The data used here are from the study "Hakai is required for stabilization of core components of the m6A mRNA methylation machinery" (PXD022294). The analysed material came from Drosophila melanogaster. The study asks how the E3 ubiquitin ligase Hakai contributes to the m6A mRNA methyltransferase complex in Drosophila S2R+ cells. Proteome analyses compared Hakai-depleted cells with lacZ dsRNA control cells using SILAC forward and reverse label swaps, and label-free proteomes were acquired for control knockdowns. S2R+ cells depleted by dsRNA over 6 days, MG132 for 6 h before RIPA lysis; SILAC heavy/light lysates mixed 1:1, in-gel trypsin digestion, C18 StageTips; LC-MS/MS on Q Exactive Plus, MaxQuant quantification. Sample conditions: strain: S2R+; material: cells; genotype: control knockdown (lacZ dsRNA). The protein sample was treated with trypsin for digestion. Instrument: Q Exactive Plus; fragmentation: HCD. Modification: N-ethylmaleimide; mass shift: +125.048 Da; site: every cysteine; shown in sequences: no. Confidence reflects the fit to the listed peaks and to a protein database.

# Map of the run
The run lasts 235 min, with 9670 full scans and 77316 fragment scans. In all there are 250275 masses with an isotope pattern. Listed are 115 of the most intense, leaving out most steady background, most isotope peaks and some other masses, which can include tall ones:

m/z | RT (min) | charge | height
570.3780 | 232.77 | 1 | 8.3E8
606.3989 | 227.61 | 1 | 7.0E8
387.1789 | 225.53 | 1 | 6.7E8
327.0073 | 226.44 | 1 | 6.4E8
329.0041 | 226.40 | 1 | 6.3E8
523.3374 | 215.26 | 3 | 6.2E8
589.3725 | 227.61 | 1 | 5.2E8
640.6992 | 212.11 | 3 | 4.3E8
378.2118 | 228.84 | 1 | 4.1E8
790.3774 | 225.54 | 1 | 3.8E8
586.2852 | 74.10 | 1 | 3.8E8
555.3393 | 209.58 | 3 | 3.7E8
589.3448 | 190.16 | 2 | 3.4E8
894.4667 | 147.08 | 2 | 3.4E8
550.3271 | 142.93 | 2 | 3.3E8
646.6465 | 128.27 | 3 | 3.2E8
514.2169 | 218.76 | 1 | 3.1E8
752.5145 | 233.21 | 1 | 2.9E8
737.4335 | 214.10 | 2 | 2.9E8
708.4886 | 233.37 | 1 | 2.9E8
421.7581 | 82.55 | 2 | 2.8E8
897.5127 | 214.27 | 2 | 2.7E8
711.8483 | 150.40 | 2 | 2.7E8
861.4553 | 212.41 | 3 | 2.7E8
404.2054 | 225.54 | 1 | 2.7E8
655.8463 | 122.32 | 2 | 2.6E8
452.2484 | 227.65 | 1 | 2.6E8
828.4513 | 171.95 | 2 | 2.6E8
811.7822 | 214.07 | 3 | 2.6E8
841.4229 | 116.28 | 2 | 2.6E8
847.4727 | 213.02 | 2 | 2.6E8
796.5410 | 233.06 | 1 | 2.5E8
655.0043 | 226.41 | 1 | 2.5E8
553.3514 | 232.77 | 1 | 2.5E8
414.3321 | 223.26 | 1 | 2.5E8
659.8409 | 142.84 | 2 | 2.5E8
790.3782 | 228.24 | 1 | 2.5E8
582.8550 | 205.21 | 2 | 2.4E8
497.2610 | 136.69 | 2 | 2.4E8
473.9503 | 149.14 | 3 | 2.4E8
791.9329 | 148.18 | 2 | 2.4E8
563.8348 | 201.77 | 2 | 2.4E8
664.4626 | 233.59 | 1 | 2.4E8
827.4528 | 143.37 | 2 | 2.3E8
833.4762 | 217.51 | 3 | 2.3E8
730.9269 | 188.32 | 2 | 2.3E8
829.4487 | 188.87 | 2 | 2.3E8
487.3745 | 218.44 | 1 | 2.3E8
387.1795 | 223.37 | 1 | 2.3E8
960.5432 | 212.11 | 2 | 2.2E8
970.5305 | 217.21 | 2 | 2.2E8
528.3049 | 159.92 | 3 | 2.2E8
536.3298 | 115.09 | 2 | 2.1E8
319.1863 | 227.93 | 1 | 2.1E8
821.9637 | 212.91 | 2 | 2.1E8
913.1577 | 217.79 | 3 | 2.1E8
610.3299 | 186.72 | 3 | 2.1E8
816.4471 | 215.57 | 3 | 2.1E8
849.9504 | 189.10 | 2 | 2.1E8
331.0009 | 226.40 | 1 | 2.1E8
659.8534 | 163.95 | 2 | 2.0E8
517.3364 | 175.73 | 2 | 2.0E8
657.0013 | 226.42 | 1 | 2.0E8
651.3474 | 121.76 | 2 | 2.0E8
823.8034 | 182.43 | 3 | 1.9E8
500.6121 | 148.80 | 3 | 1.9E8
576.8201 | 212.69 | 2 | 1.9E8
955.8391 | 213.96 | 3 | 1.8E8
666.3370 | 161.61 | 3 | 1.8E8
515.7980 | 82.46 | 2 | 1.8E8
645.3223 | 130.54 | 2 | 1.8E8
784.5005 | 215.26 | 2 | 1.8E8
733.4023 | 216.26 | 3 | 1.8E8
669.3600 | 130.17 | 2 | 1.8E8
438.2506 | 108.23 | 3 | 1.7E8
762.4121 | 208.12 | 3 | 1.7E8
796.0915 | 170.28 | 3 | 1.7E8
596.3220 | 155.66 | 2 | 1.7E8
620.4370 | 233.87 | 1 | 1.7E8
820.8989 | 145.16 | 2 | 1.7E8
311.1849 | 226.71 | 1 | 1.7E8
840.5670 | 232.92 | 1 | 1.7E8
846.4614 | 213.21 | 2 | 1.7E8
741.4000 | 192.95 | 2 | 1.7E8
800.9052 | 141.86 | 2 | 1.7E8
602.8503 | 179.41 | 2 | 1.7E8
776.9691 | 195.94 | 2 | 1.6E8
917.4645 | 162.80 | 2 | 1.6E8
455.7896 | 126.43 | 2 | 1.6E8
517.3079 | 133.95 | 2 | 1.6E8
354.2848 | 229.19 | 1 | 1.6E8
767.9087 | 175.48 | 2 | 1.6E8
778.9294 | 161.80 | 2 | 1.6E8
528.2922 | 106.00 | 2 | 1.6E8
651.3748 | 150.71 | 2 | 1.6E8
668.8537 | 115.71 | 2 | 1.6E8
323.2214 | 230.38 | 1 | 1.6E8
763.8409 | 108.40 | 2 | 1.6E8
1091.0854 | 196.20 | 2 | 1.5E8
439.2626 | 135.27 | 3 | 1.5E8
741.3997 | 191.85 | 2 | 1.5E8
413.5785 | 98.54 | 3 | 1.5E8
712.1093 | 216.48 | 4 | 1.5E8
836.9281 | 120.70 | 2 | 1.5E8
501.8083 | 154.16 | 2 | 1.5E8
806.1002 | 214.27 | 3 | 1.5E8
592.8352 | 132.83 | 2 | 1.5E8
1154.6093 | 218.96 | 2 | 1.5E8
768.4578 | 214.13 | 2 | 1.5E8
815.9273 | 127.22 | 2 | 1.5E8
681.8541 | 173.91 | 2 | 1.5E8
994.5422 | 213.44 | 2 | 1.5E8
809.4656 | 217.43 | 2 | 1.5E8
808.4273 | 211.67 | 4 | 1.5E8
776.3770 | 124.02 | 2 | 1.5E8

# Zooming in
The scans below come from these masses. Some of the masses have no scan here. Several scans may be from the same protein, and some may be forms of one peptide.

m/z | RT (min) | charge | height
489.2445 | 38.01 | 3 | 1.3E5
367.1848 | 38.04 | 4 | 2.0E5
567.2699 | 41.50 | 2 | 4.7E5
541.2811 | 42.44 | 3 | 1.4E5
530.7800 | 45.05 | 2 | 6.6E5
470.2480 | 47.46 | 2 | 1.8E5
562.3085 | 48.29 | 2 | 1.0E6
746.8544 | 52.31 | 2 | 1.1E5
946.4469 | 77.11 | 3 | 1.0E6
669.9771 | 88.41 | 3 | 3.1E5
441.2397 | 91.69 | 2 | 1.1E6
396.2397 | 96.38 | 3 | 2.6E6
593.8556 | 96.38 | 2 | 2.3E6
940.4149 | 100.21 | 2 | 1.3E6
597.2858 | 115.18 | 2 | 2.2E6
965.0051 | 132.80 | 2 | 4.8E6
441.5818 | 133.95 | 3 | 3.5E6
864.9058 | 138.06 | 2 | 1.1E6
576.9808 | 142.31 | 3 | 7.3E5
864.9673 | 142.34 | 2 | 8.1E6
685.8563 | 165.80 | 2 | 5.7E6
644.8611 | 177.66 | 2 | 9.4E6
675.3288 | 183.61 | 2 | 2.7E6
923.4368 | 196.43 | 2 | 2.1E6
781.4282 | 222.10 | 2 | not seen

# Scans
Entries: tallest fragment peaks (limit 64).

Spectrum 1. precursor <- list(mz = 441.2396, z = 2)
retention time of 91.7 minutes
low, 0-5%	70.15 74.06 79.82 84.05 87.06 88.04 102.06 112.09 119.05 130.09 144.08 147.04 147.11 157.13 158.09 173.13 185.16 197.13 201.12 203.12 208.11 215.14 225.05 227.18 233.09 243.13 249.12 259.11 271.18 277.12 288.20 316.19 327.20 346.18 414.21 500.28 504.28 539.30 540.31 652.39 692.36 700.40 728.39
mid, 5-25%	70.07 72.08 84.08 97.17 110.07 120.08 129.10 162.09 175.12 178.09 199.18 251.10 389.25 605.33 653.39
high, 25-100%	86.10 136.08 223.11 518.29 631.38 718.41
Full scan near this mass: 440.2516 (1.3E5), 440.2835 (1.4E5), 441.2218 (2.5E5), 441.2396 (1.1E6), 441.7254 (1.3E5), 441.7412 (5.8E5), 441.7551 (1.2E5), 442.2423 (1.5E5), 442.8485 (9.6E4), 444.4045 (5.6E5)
Marked peaks:
* 74.06 = imm T
* 84.05 = imm E-18
* 86.10 = imm L/I
* 102.06 = imm E
* 112.09 = imm R-17
* 136.08 = imm Y
* 158.09 = y_1-17
* 173.13 = int SI-28
* 175.12 = y_1
* 197.13 = int TL-18
* 201.12 = int SI
* 215.14 = int TL
* 223.11 = a_2
* 233.09 = b_2-18
* 243.13 = int IE
* 251.10 = b_2
* 271.18 = y_2-17
* 288.20 = y_2
* 316.19 = y_5(2+)
* 346.18 = b_3-18
* 389.25 = y_3
* 500.28 = y_4-18
* 518.29 = y_4
* 631.38 = y_5
* 700.40 = y_6-18
* 718.41 = y_6
Peptide: YSIETLR
Confidence in the match: 95%
Protein: Eukaryotic translation initiation factor 4G2, isoform A (eIF4G2, Q9VCH1)

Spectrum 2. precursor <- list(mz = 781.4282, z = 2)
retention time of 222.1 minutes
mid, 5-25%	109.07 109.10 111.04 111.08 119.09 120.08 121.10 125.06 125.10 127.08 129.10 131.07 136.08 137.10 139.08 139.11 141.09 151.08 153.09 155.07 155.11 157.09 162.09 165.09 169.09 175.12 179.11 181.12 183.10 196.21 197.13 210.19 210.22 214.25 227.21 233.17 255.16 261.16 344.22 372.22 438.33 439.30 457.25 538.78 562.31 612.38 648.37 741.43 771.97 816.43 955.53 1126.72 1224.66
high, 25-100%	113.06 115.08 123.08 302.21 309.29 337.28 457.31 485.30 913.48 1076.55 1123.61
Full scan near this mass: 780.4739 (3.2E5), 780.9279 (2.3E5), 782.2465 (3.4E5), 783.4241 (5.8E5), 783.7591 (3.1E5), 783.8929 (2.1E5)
Marked peaks: -
Peptide: unknown

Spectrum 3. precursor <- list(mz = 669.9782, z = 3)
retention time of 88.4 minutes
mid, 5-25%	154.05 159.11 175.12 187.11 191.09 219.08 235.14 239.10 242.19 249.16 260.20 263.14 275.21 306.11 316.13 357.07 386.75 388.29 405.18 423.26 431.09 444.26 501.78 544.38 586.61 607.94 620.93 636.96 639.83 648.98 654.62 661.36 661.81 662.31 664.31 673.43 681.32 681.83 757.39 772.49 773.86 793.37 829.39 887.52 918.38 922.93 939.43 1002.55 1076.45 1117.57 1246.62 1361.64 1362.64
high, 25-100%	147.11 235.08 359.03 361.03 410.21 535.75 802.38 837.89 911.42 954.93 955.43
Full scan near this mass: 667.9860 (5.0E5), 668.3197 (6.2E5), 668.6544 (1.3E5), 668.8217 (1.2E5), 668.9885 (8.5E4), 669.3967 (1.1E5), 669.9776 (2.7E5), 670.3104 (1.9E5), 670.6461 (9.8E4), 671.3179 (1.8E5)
Marked peaks:
* 147.11 = y_1
* 159.11 = a_2
* 187.11 = b_2
* 191.09 = int M[Oxidation]A-28
* 219.08 = int M[Oxidation]A
* 235.08 = int SM[Oxidation]
* 242.19 = int LK
* 275.21 = y_2
* 306.11 = int SM[Oxidation]A
* 316.13 = b_3-18
* 386.75 = y_7(2+)
* 388.29 = y_3
* 405.18 = b_4
* 444.26 = y_8(2+)
* 501.78 = y_9(2+)
* 544.38 = y_5
* 607.94 = y_17(3+)
* 636.96 = y_18(3+)
* 664.31 = precursor-17(3+)
* 673.43 = y_6
* 681.32 = y_12(2+)
* 681.83 = y_12(2+) M+1
* 772.49 = y_7
* 773.86 = y_14(2+)
* 793.37 = y_15-18(2+)
* 802.38 = y_15(2+)
* 829.39 = y_16-17(2+)
* 837.89 = y_16(2+)
* 887.52 = y_8
* 911.42 = y_17(2+)
* 922.93 = y_18-64(2+)
* 954.93 = y_18(2+)
* 955.43 = y_18(2+) M+1
* 1002.55 = y_9
* 1117.57 = y_10
* 1246.62 = y_11
* 1361.64 = y_12
* 1362.64 = y_12 M+1
Peptide: VSM[Oxidation]AGGQDEDDDVEGVLKK
Confidence in the match: 99%
Protein: Eukaryotic translation initiation factor 4G2, isoform A (eIF4G2, Q9VCH1)

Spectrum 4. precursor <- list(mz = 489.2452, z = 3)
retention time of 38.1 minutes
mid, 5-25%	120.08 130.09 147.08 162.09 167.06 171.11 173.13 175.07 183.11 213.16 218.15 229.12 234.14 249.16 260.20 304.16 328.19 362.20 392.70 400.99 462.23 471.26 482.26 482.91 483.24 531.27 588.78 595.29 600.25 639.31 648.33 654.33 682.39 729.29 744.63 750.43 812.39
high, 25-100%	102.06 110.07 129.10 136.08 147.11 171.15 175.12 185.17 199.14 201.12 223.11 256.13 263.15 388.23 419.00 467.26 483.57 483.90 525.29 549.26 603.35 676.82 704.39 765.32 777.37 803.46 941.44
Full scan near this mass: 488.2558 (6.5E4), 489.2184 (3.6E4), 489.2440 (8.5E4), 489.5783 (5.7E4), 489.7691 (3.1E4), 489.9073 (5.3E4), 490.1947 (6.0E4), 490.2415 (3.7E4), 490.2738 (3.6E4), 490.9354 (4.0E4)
Marked peaks:
* 102.06 = imm E
* 110.07 = imm H
* 136.08 = imm Y
* 175.12 = y_1
* 249.16 = a_2
* 263.15 = y_4(2+)
* 388.23 = y_3
* 483.24 = precursor-18(3+)
* 483.57 = precursor-17(3+)
* 483.90 = precursor-17(3+) M+1
* 525.29 = y_4
* 595.29 = y_9(2+)
* 654.33 = y_5
* 676.82 = y_10(2+)
* 812.39 = b_6
* 941.44 = b_7
Peptide: IYRESYEHNVR
Confidence in the match: 99%
Protein: RE36666p (Dmel\CG1092, Q9VMZ9)

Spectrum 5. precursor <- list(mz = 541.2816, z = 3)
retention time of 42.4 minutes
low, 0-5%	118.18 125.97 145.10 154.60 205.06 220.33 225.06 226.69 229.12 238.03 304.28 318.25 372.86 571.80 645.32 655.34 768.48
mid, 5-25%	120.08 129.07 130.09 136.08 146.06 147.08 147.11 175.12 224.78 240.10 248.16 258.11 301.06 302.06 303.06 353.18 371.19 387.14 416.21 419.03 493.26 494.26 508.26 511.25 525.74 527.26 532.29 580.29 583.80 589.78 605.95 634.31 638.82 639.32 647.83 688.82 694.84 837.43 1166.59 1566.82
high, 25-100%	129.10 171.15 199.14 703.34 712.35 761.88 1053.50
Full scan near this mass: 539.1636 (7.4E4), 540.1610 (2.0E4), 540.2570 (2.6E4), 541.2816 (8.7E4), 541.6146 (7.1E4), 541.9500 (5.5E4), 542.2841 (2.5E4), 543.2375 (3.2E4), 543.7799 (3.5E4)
Marked peaks:
* 129.10 = y_1-18
* 130.09 = y_1-17
* 147.11 = y_1
* 171.15 = a_2
* 199.14 = b_2
* 229.12 = int VE
* 240.10 = int EQ-18
* 248.16 = y_2
* 258.11 = int EQ
* 353.18 = int EQI-18
* 371.19 = int EQI
* 416.21 = int EKSA
* 493.26 = y_5
* 508.26 = y_14(3+)
* 527.26 = y_10(2+)
* 580.29 = y_6
* 583.80 = y_11(2+)
* 638.82 = y_12-18(2+)
* 639.32 = y_12-17(2+)
* 647.83 = y_12(2+)
* 703.34 = y_13-18(2+)
* 712.35 = y_13(2+)
* 761.88 = y_14(2+)
* 837.43 = y_8
* 1053.50 = y_10
* 1166.59 = y_11
Peptide: VVEQISEEKSASSTK
Confidence in the match: 99%
Protein: Eukaryotic translation initiation factor 4G2, isoform A (eIF4G2, Q9VCH1)

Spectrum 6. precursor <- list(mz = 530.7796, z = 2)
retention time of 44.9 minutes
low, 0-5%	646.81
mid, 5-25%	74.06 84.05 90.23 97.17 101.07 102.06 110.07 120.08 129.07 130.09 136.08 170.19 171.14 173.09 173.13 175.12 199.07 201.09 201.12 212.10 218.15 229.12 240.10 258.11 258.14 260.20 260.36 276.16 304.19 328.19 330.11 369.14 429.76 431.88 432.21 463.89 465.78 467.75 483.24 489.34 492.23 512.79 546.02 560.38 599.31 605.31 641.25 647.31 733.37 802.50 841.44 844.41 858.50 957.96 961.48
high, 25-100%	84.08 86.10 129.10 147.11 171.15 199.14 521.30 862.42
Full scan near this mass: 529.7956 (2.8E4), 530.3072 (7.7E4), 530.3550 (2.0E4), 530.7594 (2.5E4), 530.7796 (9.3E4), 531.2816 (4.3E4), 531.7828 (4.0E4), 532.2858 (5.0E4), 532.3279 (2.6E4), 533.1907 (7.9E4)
Relative to scan 5, the neutral mass is about 561.28 Da lighter. Recurring here: scan 5's b_2 and y_1. Moved by the same mass: scan 5's y_8 to 276.16 (y_2 here), y_10 to 492.23 (y_4 here), y_11 to 605.31 (y_5 here).
Marked peaks:
* 84.05 = imm E-18
* 84.08 = imm K-17
* 86.10 = imm L/I
* 101.07 = imm Q
* 102.06 = imm E
* 129.10 = y_1-18
* 130.09 = y_1-17
* 147.11 = y_1
* 171.15 = a_2
* 173.13 = int IS-28
* 199.14 = b_2
* 201.12 = int IS
* 229.12 = int VE
* 240.10 = int EQ-18
* 258.11 = int EQ
* 258.14 = y_2-18
* 276.16 = y_2
* 328.19 = b_3
* 492.23 = y_4
* 605.31 = y_5
* 733.37 = y_6
* 844.41 = y_7-18
* 862.42 = y_7
* 961.48 = y_8
Peptide: VVEQISEEK
Confidence in the match: 99%
Protein: Eukaryotic translation initiation factor 4G2, isoform A (eIF4G2, Q9VCH1)

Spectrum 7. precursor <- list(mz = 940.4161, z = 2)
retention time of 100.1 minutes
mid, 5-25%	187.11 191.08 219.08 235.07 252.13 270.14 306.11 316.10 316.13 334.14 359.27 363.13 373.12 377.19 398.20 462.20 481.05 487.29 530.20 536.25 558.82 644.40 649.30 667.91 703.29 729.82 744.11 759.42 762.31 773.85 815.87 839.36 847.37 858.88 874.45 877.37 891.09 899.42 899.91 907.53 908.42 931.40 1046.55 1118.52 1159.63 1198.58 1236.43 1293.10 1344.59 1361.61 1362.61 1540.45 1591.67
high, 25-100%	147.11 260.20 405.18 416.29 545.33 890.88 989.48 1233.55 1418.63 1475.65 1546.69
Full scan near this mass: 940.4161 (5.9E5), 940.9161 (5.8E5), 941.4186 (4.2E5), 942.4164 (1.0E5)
Compared with scan 3, the neutral mass is about 128.10 Da lighter. Recurring here: that scan's b_2, b_4 and y_1. Moved by the same mass: scan 3's y_3 to 260.20 (y_2 here), y_5 to 416.29 (y_4 here), y_6 to 545.33 (y_5 here), y_7 to 644.40 (y_6 here), y_8 to 759.42 (y_7 here).
Marked peaks:
* 147.11 = y_1
* 187.11 = b_2
* 191.08 = int M[Oxidation]A-28
* 219.08 = int M[Oxidation]A
* 235.07 = int SM[Oxidation]
* 260.20 = y_2
* 270.14 = b_3-64
* 306.11 = int SM[Oxidation]A
* 316.13 = b_3-18
* 334.14 = b_3
* 359.27 = y_3
* 363.13 = int SM[Oxidation]AG
* 377.19 = a_4
* 398.20 = b_5-64
* 405.18 = b_4
* 416.29 = y_4
* 462.20 = b_5
* 545.33 = y_5
* 644.40 = y_6
* 759.42 = y_7
* 762.31 = b_8
* 773.85 = y_15(2+)
* 847.37 = y_16(2+)
* 858.88 = y_17-64(2+)
* 874.45 = y_8
* 890.88 = y_17(2+)
* 908.42 = precursor-64(2+)
* 931.40 = precursor-18(2+)
* 989.48 = y_9
* 1118.52 = y_10
* 1233.55 = y_11
* 1236.43 = b_12
* 1344.59 = y_12-17
* 1361.61 = y_12
* 1362.61 = y_12 M+1
* 1418.63 = y_13
* 1475.65 = y_14
* 1546.69 = y_15
Peptide: VSM[Oxidation]AGGQDEDDDVEGVLK
Confidence in the match: 99%
Protein: Eukaryotic translation initiation factor 4G2, isoform A (eIF4G2, Q9VCH1)

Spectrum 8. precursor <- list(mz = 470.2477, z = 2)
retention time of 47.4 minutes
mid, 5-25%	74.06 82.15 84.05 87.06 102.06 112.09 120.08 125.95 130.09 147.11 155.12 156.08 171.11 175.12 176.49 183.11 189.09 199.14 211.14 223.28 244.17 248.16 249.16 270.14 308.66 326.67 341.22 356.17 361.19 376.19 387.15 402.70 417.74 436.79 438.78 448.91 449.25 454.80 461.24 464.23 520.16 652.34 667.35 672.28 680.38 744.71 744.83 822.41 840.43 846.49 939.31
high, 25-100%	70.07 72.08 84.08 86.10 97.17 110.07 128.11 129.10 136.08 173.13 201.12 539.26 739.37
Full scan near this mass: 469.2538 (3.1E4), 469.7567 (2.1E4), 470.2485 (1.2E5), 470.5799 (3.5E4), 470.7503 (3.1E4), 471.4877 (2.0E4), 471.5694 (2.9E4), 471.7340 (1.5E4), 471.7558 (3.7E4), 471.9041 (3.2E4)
Marked peaks:
* 72.08 = imm V
* 74.06 = imm T
* 86.10 = imm L/I
* 87.06 = imm N
* 112.09 = imm R-17
* 136.08 = imm Y
* 173.13 = a_2
* 175.12 = y_1
* 183.11 = b_2-18
* 189.09 = int TS
* 201.12 = b_2
* 270.14 = b_3-18
* 326.67 = y_5(2+)
* 361.19 = y_6-18(2+)
* 376.19 = y_3
* 539.26 = y_4
* 652.34 = y_5
* 739.37 = y_6
* 822.41 = y_7-18
* 840.43 = y_7
Peptide: VTSLYSNR
Confidence in the match: 99%
Protein: Miles to go, isoform E (mtgo, B7YZW3)

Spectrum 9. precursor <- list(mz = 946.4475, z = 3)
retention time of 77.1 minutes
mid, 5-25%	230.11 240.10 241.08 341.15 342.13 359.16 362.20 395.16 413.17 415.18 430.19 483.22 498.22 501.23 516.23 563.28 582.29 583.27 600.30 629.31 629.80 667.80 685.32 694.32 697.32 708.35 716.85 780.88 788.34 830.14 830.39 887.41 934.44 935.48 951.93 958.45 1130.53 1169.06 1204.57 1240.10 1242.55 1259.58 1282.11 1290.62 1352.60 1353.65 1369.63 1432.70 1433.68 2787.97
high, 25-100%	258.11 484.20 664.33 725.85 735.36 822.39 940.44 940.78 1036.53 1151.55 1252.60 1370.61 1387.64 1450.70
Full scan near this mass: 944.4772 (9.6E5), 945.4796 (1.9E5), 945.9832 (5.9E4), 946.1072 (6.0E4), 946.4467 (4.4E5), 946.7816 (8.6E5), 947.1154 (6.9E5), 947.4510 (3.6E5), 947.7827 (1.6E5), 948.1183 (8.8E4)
Marked peaks:
* 230.11 = a_2
* 240.10 = b_2-18
* 241.08 = b_2-17
* 258.11 = b_2
* 341.15 = b_3-18
* 342.13 = b_3-17
* 359.16 = b_3
* 362.20 = y_3
* 413.17 = b_4-17
* 415.18 = int PTTD
* 430.19 = b_4
* 483.22 = b_5-18
* 484.20 = b_5-17
* 501.23 = b_5
* 516.23 = int PTTDT
* 563.28 = y_5
* 582.29 = b_6-18
* 583.27 = b_6-17
* 600.30 = b_6
* 629.31 = int PTTDTL
* 664.33 = y_6
* 685.32 = b_13-18(2+)
* 694.32 = b_13(2+)
* 697.32 = b_7-18
* 716.85 = y_14-18(2+)
* 725.85 = y_14(2+)
* 735.36 = y_7
* 780.88 = y_15-18(2+)
* 822.39 = y_8
* 935.48 = y_9
* 940.44 = y_18(2+)
* 940.78 = precursor-17(3+)
* 951.93 = b_18(2+)
* 958.45 = b_9
* 1036.53 = y_10
* 1151.55 = y_11
* 1169.06 = y_22(2+)
* 1204.57 = y_23(2+)
* 1240.10 = y_24(2+)
* 1242.55 = b_12-17
* 1252.60 = y_12
* 1259.58 = b_12
* 1282.11 = y_25-17(2+)
* 1290.62 = y_25(2+)
* 1353.65 = y_13
* 1369.63 = b_13-18
* 1370.61 = b_13-17
* 1387.64 = b_13
* 1432.70 = y_14-18
* 1433.68 = y_14-17
* 1450.70 = y_14
Peptide: QETAAVDDKETAQPTTDTLSATSNNTK
Confidence in the match: 99%
Protein: Eukaryotic translation initiation factor 4G2, isoform A (eIF4G2, Q9VCH1)

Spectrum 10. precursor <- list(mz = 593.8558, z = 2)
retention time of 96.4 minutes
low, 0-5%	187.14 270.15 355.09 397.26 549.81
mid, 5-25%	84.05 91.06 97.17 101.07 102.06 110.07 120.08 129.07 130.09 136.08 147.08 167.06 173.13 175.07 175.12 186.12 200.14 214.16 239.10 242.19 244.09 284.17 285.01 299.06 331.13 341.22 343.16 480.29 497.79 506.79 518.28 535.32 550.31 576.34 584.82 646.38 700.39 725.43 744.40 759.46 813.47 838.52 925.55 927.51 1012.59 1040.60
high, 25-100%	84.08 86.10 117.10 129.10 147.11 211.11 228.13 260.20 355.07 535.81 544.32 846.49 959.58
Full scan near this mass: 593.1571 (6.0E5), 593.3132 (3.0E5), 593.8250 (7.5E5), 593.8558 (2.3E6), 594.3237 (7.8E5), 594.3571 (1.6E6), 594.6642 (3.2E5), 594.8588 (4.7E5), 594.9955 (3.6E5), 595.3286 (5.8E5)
Marked peaks:
* 84.05 = imm E-18
* 84.08 = imm K-17
* 86.10 = imm L/I
* 101.07 = imm Q
* 102.06 = imm E
* 129.10 = y_1-18
* 130.09 = y_1-17
* 147.11 = y_1
* 200.14 = a_2
* 211.11 = b_2-17
* 228.13 = b_2
* 242.19 = y_2-18
* 260.20 = y_2
* 341.22 = b_3
* 480.29 = y_8(2+)
* 518.28 = y_4
* 535.32 = y_9-18(2+)
* 535.81 = y_9-17(2+)
* 544.32 = y_9(2+)
* 646.38 = y_5
* 759.46 = y_6
* 846.49 = y_7
* 927.51 = b_8
* 959.58 = y_8
* 1040.60 = b_9
Peptide: VQLSLKEEIK
Confidence in the match: 99%
Protein: Eukaryotic translation initiation factor 4G2, isoform A (eIF4G2, Q9VCH1)

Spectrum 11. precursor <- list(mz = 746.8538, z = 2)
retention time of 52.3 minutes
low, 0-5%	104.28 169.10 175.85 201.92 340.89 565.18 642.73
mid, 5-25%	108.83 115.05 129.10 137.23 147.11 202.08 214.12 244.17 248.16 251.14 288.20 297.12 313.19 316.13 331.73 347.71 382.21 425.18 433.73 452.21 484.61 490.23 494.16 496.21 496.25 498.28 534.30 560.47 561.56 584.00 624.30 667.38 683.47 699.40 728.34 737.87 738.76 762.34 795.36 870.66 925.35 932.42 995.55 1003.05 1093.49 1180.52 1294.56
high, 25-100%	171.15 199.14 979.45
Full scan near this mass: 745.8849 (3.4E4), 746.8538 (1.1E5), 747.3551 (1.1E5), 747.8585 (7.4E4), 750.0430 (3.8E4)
Marked peaks:
* 115.05 = int GG
* 129.10 = y_1-18
* 147.11 = y_1
* 171.15 = a_2
* 199.14 = b_2
* 202.08 = int NS
* 214.12 = int VN
* 248.16 = y_2
* 313.19 = b_3
* 316.13 = int NSN
* 382.21 = b_4-18
* 490.23 = y_10(2+)
* 496.25 = b_5-18
* 624.30 = y_6
* 795.36 = y_8
* 979.45 = y_10
* 1093.49 = y_11
* 1180.52 = y_12
* 1294.56 = y_13
Peptide: VVNSNPSGNGGDFTK
Confidence in the match: 99%
Protein: Miles to go, isoform E (mtgo, B7YZW3)

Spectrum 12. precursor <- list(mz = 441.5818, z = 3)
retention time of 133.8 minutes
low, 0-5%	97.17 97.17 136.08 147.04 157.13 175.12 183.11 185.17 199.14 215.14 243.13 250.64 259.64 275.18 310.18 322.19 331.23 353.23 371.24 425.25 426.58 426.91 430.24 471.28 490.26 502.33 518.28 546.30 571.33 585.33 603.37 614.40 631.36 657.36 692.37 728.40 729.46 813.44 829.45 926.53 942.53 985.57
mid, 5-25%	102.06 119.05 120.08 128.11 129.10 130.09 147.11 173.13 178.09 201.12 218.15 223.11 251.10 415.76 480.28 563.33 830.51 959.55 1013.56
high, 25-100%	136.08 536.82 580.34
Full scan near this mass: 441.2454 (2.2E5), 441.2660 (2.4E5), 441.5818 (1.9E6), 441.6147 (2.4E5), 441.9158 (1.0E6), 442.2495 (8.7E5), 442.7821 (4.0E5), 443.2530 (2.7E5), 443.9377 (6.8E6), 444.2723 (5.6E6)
Relative to scan 1, this peptide measures about 441.26 Da heavier. Shared peaks include that scan's b_2. Shifted by that mass, divided by the ion's charge: that scan's y_2 to 729.46 (y_6 here), y_3 to 830.51 (y_7 here), y_4 to 959.55 (y_8 here), y_5(2+) to 536.82 (y_9(2+) here).
Marked peaks:
* 102.06 = imm E
* 129.10 = y_1-18
* 130.09 = y_1-17
* 136.08 = imm Y
* 147.11 = y_1
* 201.12 = y_2-17
* 215.14 = int TL
* 218.15 = y_2
* 223.11 = a_2
* 243.13 = int IE
* 251.10 = b_2
* 331.23 = y_3
* 353.23 = int TLR-18
* 371.24 = int TLR
* 415.76 = y_7(2+)
* 471.28 = y_8-18(2+)
* 480.28 = y_8(2+)
* 536.82 = y_9(2+)
* 571.33 = y_10-18(2+)
* 580.34 = y_10(2+)
* 729.46 = y_6
* 830.51 = y_7
* 942.53 = y_8-17
* 959.55 = y_8
Peptide: YSIETLRELAK
Confidence in the match: 99%
Protein: Eukaryotic translation initiation factor 4G2, isoform A (eIF4G2, Q9VCH1)

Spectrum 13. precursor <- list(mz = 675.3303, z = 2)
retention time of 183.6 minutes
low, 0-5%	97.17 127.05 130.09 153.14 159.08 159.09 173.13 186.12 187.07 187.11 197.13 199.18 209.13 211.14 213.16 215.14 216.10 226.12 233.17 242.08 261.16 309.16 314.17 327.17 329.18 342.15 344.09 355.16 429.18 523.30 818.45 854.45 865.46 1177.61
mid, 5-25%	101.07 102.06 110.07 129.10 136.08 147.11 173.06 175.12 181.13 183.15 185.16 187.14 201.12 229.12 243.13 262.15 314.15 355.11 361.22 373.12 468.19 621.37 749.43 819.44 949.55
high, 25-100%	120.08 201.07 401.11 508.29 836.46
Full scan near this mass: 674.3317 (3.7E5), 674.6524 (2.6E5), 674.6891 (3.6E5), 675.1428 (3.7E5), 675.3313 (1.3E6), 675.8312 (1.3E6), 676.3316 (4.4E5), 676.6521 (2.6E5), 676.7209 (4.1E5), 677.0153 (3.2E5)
Marked peaks:
* 101.07 = imm Q
* 120.08 = imm F
* 173.06 = b_2
* 173.13 = int IS-28
* 175.12 = y_1
* 187.11 = int VS
* 201.12 = int IS
* 216.10 = int SQ
* 233.17 = int LF-28
* 261.16 = int LF
* 262.15 = y_2
* 314.15 = int CI-28
* 329.18 = int ISQ
* 342.15 = int CI
* 344.09 = int DC
* 361.22 = y_3
* 373.12 = a_3
* 401.11 = b_3
* 429.18 = int CIS
* 508.29 = y_4
* 621.37 = y_5
* 749.43 = y_6
* 818.45 = y_7-18
* 819.44 = y_7-17
* 836.46 = y_7
* 949.55 = y_8
* 1177.61 = y_9
Peptide: GDCISQLFVSR
Confidence in the match: 99%
Protein: Eukaryotic translation initiation factor 4G2, isoform A (eIF4G2, Q9VCH1)

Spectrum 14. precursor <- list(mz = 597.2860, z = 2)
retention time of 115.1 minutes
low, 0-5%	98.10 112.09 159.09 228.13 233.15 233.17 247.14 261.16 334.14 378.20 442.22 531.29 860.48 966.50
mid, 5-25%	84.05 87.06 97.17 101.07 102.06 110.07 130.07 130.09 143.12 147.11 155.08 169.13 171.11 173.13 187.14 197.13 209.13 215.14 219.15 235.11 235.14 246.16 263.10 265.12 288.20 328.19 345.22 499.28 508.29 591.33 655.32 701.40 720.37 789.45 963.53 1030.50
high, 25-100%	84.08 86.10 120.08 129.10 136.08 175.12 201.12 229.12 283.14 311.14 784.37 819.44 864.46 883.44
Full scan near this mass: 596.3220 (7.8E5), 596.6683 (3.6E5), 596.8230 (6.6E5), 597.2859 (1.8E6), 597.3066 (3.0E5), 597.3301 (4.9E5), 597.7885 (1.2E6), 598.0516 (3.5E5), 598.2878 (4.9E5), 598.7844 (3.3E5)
Marked peaks:
* 84.05 = imm E-18
* 102.06 = imm E
* 112.09 = imm R-17
* 120.08 = imm F
* 136.08 = imm Y
* 143.12 = int VA-28
* 171.11 = int VA
* 175.12 = y_1
* 201.12 = int VE-28
* 219.15 = int FV-28
* 229.12 = int VE
* 246.16 = y_2
* 247.14 = int FV
* 283.14 = a_2
* 311.14 = b_2
* 345.22 = y_3
* 442.22 = y_7(2+)
* 508.29 = y_4
* 591.33 = y_5-64
* 655.32 = y_5
* 720.37 = y_6-64
* 784.37 = y_6
* 819.44 = y_7-64
* 883.44 = y_7
* 966.50 = y_8-64
* 1030.50 = y_8
Peptide: YFVEM[Oxidation]YVAR
Confidence in the match: 99%
Protein: Miles to go, isoform E (mtgo, B7YZW3)

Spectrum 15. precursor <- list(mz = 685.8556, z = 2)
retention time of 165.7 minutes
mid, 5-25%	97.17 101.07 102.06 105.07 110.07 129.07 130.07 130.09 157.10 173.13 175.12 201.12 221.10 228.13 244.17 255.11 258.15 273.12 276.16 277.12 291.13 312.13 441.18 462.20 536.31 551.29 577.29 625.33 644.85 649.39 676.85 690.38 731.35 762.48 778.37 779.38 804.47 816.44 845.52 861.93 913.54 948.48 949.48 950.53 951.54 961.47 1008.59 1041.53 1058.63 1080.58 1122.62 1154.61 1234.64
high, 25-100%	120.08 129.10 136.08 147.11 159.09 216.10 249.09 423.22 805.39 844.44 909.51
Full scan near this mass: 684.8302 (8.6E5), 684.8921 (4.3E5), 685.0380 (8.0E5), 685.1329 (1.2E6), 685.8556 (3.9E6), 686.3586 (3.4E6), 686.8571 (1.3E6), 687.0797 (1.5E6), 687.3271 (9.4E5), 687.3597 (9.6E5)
Marked peaks:
* 102.06 = imm E
* 120.08 = imm F
* 129.10 = y_1-18
* 130.09 = y_1-17
* 147.11 = y_1
* 221.10 = a_2
* 249.09 = b_2
* 258.15 = y_2-18
* 276.16 = y_2
* 423.22 = y_3
* 462.20 = b_4
* 536.31 = y_4
* 649.39 = y_5
* 676.85 = precursor-18(2+)
* 762.48 = y_6
* 845.52 = y_7-64
* 909.51 = y_7
* 948.48 = b_8
* 1008.59 = y_8
* 1058.63 = y_9-64
* 1122.62 = y_9
Peptide: M[Oxidation]TNVM[Oxidation]LLIFEK
Confidence in the match: 99%
Protein: Eukaryotic translation initiation factor 4G2, isoform A (eIF4G2, Q9VCH1)
Apparently also in the isolation window: RGMTVEGLKEFIIAQGSSK (3+), giving y_6 577.29, y_7 690.38, b_7 731.35, b_8 844.44, y_9 950.53

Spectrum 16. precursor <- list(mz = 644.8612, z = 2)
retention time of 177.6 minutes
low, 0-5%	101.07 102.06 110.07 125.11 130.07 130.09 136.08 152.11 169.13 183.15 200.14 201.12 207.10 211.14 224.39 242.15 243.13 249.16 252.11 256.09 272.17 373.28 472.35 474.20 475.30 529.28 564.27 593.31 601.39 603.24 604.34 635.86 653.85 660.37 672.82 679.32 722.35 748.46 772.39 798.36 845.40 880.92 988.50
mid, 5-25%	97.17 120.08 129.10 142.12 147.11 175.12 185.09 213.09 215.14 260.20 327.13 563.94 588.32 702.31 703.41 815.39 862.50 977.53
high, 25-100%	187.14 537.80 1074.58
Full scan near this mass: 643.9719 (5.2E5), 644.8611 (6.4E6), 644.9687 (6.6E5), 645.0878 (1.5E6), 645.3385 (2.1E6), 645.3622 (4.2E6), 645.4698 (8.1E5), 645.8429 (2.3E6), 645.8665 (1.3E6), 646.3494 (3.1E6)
Marked peaks:
* 102.06 = imm E
* 120.08 = imm F
* 129.10 = y_1-18
* 130.09 = y_1-17
* 147.11 = y_1
* 185.09 = int PD-28
* 187.14 = a_2
* 213.09 = int PD
* 215.14 = b_2
* 260.20 = y_2
* 327.13 = int PDN
* 373.28 = y_3
* 472.35 = y_4
* 474.20 = int PDNF
* 529.28 = y_9-17(2+)
* 537.80 = y_9(2+)
* 588.32 = y_10(2+)
* 601.39 = y_5
* 603.24 = int PDNFE
* 635.86 = precursor-18(2+)
* 702.31 = int PDNFEV
* 748.46 = y_6
* 862.50 = y_7
* 977.53 = y_8
* 1074.58 = y_9
Peptide: LTPDNFEVLLK
Confidence in the match: 99%
Protein: Eukaryotic translation initiation factor 4G2, isoform A (eIF4G2, Q9VCH1)

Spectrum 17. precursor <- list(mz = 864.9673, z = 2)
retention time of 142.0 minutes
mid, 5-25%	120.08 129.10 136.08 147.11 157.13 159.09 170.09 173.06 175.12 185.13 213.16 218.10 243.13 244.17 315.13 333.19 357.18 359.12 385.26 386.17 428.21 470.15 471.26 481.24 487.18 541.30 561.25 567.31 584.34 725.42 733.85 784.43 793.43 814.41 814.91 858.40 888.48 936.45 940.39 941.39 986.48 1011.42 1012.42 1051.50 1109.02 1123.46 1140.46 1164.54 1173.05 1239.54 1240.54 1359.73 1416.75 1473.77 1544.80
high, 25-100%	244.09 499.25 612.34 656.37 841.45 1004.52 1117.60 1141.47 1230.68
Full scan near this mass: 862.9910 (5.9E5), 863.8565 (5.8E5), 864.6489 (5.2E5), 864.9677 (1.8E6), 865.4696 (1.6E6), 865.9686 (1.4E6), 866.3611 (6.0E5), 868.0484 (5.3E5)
Marked peaks:
* 136.08 = imm Y
* 157.13 = a_2
* 175.12 = y_1
* 185.13 = b_2
* 243.13 = int EL
* 244.09 = int GGE
* 315.13 = int AGGE
* 357.18 = int GGEL
* 385.26 = y_3
* 471.26 = a_6
* 481.24 = b_6-18
* 499.25 = b_6
* 584.34 = a_7
* 612.34 = b_7
* 656.37 = y_6
* 725.42 = b_8
* 784.43 = y_7
* 841.45 = y_8
* 888.48 = b_9
* 1004.52 = y_9
* 1117.60 = y_10
* 1230.68 = y_11
* 1359.73 = y_12
* 1416.75 = y_13
* 1473.77 = y_14
* 1544.80 = y_15
Peptide: IAAGGELLYGQPSSPLR
Confidence in the match: 99%
Protein: Miles to go, isoform E (mtgo, B7YZW3)

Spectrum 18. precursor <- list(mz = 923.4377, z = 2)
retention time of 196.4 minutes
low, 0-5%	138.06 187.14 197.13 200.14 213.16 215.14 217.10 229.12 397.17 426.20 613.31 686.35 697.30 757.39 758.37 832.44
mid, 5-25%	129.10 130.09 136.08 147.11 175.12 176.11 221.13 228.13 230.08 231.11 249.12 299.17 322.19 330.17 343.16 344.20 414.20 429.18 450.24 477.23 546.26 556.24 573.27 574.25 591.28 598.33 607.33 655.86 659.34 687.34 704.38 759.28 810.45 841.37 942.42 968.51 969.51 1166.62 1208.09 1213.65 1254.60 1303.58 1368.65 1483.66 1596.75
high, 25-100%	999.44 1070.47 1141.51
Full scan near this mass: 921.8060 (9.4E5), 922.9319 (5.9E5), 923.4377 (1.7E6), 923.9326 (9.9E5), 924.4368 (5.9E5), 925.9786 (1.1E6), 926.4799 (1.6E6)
Marked peaks:
* 136.08 = imm Y
* 175.12 = y_1
* 187.14 = int TI-28
* 197.13 = int TI-18
* 200.14 = int NL-28
* 215.14 = int TI
* 221.13 = a_2
* 228.13 = int NL
* 229.12 = int ID
* 230.08 = int DN
* 231.11 = b_2-18
* 249.12 = b_2
* 299.17 = int NLA
* 322.19 = y_2
* 330.17 = int TID
* 343.16 = int IDN
* 344.20 = b_3-18
* 414.20 = int DNLA
* 450.24 = y_3
* 477.23 = b_4
* 573.27 = b_5-18
* 574.25 = b_5-17
* 591.28 = b_5
* 613.31 = y_4
* 686.35 = b_6-18
* 687.34 = b_6-17
* 757.39 = b_7-18
* 758.37 = b_7-17
* 841.37 = y_5
* 942.42 = y_6
* 999.44 = y_7
* 1070.47 = y_8
* 1141.51 = y_9
* 1254.60 = y_10
* 1368.65 = y_11
* 1483.66 = y_12
* 1596.75 = y_13
Peptide: FTIDNLAAGTCYQFR selected as M+1
Confidence in the match: 99%
Protein: Miles to go, isoform E (mtgo, B7YZW3)

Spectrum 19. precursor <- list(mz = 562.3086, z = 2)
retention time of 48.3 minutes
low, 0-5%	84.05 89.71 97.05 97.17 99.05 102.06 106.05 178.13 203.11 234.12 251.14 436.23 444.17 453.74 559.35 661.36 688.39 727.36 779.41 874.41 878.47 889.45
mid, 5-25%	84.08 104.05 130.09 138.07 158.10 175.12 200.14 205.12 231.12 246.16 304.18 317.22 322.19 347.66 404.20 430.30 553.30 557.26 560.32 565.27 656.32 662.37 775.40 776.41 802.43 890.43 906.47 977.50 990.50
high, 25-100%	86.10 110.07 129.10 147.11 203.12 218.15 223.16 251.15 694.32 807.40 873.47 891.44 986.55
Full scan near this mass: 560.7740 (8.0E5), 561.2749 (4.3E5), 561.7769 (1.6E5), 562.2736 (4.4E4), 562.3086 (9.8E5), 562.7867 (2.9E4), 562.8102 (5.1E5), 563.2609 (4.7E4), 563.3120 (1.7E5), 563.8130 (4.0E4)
Marked peaks:
* 84.05 = imm E-18
* 84.08 = imm K-17
* 86.10 = imm L/I
* 102.06 = imm E
* 110.07 = imm H
* 129.10 = y_1-18
* 130.09 = y_1-17
* 147.11 = y_1
* 200.14 = y_2-18
* 218.15 = y_2
* 223.16 = a_2
* 251.15 = b_2
* 304.18 = b_3-18
* 317.22 = y_3
* 322.19 = b_3
* 347.66 = b_6(2+)
* 404.20 = b_7(2+)
* 430.30 = y_4
* 436.23 = b_4
* 444.17 = int ANEE
* 453.74 = b_8(2+)
* 553.30 = precursor-18(2+)
* 559.35 = y_5
* 565.27 = b_5
* 688.39 = y_6
* 694.32 = b_6
* 779.41 = a_7
* 802.43 = y_7
* 807.40 = b_7
* 873.47 = y_8
* 878.47 = a_8
* 889.45 = b_8-17
* 906.47 = b_8
* 977.50 = b_9
* 986.55 = y_9
Peptide: HLANEEIVAK
Confidence in the match: 99%
Protein: Eukaryotic translation initiation factor 4G2, isoform A (eIF4G2, Q9VCH1)
Apparently also in the isolation window: MVDNTSNIAR (2+), giving y_1 175.12, b_2 231.12, y_2 246.16, y_5 560.32, y_6 661.36, y_7 775.40, y_8 890.43

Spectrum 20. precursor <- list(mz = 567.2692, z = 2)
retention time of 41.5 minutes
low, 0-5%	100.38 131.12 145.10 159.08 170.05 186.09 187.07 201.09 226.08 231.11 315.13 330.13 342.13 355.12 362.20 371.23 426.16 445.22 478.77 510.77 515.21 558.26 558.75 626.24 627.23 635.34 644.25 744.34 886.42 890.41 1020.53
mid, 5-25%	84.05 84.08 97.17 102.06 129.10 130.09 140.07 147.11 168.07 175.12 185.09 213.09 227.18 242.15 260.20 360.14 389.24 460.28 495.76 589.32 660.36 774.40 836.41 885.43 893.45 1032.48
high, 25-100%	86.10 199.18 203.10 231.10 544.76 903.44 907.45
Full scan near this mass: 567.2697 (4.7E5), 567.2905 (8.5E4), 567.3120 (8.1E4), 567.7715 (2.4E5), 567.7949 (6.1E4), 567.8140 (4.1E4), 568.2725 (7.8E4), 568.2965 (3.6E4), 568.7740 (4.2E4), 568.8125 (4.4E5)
Marked peaks:
* 84.05 = imm E-18
* 84.08 = imm K-17
* 86.10 = imm L/I
* 102.06 = imm E
* 129.10 = y_1-18
* 130.09 = y_1-17
* 147.11 = y_1
* 186.09 = int NA
* 201.09 = int AE
* 203.10 = a_2
* 213.09 = b_2-18
* 231.10 = b_2
* 260.20 = y_2
* 315.13 = int ENA
* 330.13 = int EAE
* 342.13 = b_3-18
* 360.14 = b_3
* 371.23 = y_3-18
* 389.24 = y_3
* 460.28 = y_4
* 558.26 = precursor-18(2+)
* 558.75 = precursor-17(2+)
* 589.32 = y_5
* 660.36 = y_6
* 774.40 = y_7
* 885.43 = y_8-18
* 886.42 = y_8-17
* 903.44 = y_8
* 1032.48 = y_9
Peptide: TEENAEAEIK
Confidence in the match: 99%
Protein: Eukaryotic translation initiation factor 4G2, isoform A (eIF4G2, Q9VCH1)

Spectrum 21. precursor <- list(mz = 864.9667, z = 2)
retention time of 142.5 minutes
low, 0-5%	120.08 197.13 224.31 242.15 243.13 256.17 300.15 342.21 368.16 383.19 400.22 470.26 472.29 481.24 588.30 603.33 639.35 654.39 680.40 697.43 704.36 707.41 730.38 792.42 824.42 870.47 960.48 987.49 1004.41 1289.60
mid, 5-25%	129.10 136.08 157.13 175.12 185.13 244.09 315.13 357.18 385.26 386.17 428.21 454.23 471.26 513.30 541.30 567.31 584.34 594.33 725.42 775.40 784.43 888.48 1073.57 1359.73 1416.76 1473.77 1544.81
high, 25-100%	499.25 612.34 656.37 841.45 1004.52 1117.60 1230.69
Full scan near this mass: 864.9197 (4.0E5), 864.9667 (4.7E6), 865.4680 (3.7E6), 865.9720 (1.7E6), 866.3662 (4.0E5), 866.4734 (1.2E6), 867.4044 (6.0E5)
Same precursor as scan 17 and at about the same time. Shared peaks include scan 17's y_8, y_9, y_10, y_11, y_12, y_13, y_14 and y_15.
Marked peaks:
* 136.08 = imm Y
* 157.13 = a_2
* 175.12 = y_1
* 185.13 = b_2
* 243.13 = int EL
* 244.09 = int GGE
* 256.17 = b_3
* 300.15 = int GEL
* 315.13 = int AGGE
* 357.18 = int GGEL
* 385.26 = y_3
* 471.26 = a_6
* 472.29 = y_4
* 481.24 = b_6-18
* 499.25 = b_6
* 584.34 = a_7
* 594.33 = b_7-18
* 612.34 = b_7
* 639.35 = y_6-17
* 656.37 = y_6
* 697.43 = a_8
* 707.41 = b_8-18
* 725.42 = b_8
* 784.43 = y_7
* 824.42 = y_8-17
* 841.45 = y_8
* 870.47 = b_9-18
* 888.48 = b_9
* 987.49 = y_9-17
* 1004.52 = y_9
* 1073.57 = b_11
* 1117.60 = y_10
* 1230.69 = y_11
* 1359.73 = y_12
* 1416.76 = y_13
* 1473.77 = y_14
* 1544.81 = y_15
Peptide: IAAGGELLYGQPSSPLR
Confidence in the match: 99%
Protein: Miles to go, isoform E (mtgo, B7YZW3)

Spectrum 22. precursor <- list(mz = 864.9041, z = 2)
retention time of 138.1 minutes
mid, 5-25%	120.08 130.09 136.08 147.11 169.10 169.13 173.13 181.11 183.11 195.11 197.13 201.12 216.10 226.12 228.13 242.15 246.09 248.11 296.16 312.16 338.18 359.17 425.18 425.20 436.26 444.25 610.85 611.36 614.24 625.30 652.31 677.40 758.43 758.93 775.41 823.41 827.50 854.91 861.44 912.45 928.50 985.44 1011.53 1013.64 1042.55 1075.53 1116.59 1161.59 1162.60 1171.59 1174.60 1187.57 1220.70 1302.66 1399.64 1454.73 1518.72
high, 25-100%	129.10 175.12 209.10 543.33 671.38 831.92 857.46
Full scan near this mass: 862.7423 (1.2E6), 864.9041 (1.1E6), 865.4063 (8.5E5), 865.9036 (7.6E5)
Marked peaks:
* 173.13 = a_2
* 175.12 = y_1
* 183.11 = b_2-18
* 201.12 = b_2
* 312.16 = b_3-18
* 543.33 = y_5
* 671.38 = y_6
* 857.46 = y_7
* 928.50 = y_8
* 1042.55 = y_9
* 1171.59 = y_10
* 1399.64 = y_11
Peptide: LSECENAWQPGTLR
Confidence in the match: 99%
Protein: Eukaryotic translation initiation factor 4G2, isoform A (eIF4G2, Q9VCH1)

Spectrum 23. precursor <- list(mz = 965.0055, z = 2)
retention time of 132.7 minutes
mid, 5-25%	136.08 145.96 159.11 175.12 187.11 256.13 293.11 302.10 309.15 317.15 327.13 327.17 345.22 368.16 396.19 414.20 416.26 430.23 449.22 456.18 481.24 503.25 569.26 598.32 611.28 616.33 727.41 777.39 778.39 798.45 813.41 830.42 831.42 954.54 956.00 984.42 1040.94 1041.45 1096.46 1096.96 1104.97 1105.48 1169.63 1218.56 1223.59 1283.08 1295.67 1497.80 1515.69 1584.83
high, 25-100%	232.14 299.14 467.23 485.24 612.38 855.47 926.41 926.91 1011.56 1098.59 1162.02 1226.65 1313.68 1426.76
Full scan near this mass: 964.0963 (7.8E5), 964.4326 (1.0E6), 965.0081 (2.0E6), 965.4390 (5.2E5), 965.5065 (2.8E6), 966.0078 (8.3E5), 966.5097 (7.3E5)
Marked peaks:
* 159.11 = a_2
* 175.12 = y_1
* 187.11 = b_2
* 232.14 = y_2
* 256.13 = b_3-18
* 317.15 = int SASA
* 327.17 = b_4-18
* 345.22 = y_3
* 414.20 = b_5-18
* 416.26 = y_4
* 485.24 = b_6-18
* 503.25 = b_6
* 598.32 = b_7-18
* 612.38 = y_6
* 616.33 = b_7
* 727.41 = y_7
* 798.45 = y_8
* 813.41 = b_10-18
* 831.42 = b_10
* 855.47 = y_9
* 954.54 = y_10
* 956.00 = precursor-18(2+)
* 1011.56 = y_11
* 1098.59 = y_12
* 1169.63 = y_13
* 1226.65 = y_14
* 1295.67 = y_15-18
* 1313.68 = y_15
* 1426.76 = y_16
* 1497.80 = y_17
* 1584.83 = y_18
Peptide: SVSASAISGASGVGADPVAIGR
Confidence in the match: 99%
Protein: Miles to go, isoform E (mtgo, B7YZW3)

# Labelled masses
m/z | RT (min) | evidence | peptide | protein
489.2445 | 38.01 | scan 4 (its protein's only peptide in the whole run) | IYRESYEHNVR | RE36666p (Q9VMZ9) (rests on one peptide)
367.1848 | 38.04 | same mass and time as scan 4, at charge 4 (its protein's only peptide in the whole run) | IYRESYEHNVR | RE36666p (Q9VMZ9) (rests on one peptide)
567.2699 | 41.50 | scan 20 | TEENAEAEIK | eIF4G2
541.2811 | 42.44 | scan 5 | VVEQISEEKSASSTK | eIF4G2
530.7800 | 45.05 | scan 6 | VVEQISEEK | eIF4G2
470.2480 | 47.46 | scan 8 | VTSLYSNR | mtgo
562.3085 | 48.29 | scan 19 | HLANEEIVAK | eIF4G2
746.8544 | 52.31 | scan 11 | VVNSNPSGNGGDFTK | mtgo
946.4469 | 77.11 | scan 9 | QETAAVDDKETAQPTTDTLSATSNNTK | eIF4G2
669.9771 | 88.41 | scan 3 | VSM[Oxidation]AGGQDEDDDVEGVLKK | eIF4G2
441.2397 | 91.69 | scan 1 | YSIETLR | eIF4G2
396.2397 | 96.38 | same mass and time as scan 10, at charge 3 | VQLSLKEEIK | eIF4G2
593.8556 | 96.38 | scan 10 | VQLSLKEEIK | eIF4G2
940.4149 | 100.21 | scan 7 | VSM[Oxidation]AGGQDEDDDVEGVLK | eIF4G2
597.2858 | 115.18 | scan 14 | YFVEM[Oxidation]YVAR | mtgo
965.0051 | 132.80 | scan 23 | SVSASAISGASGVGADPVAIGR | mtgo
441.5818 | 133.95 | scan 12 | YSIETLRELAK | eIF4G2
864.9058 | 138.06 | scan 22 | LSECENAWQPGTLR | eIF4G2
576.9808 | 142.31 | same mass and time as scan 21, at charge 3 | IAAGGELLYGQPSSPLR | mtgo
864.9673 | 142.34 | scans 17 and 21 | IAAGGELLYGQPSSPLR | mtgo
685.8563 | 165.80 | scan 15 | M[Oxidation]TNVM[Oxidation]LLIFEK | eIF4G2
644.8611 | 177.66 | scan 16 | LTPDNFEVLLK | eIF4G2
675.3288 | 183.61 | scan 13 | GDCISQLFVSR | eIF4G2
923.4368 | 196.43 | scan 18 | FTIDNLAAGTCYQFR selected as M+1 | mtgo
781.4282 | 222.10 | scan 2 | unlabelled | -

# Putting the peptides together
- Scans 1, 3, 5, 6, 7, 9, 10, 12, 13, 15, 16, 19, 20 and 22: 14 peptides of Eukaryotic translation initiation factor 4G2, isoform A (eIF4G2, Q9VCH1). These scans cover residues 869-895, 956-965, 1010-1019, 1068-1082, 1121-1131, 1146-1156, 1233-1256, 1258-1276, 1284-1294 and 1307-1317 of its 2072 residues.
- Scans 8, 11, 14, 17, 18, 21 and 23: 6 peptides of Miles to go, isoform E (mtgo, B7YZW3). These scans cover residues 1641-1664, 1816-1830, 1836-1852, 1903-1924 and 2025-2032 of its 2064 residues.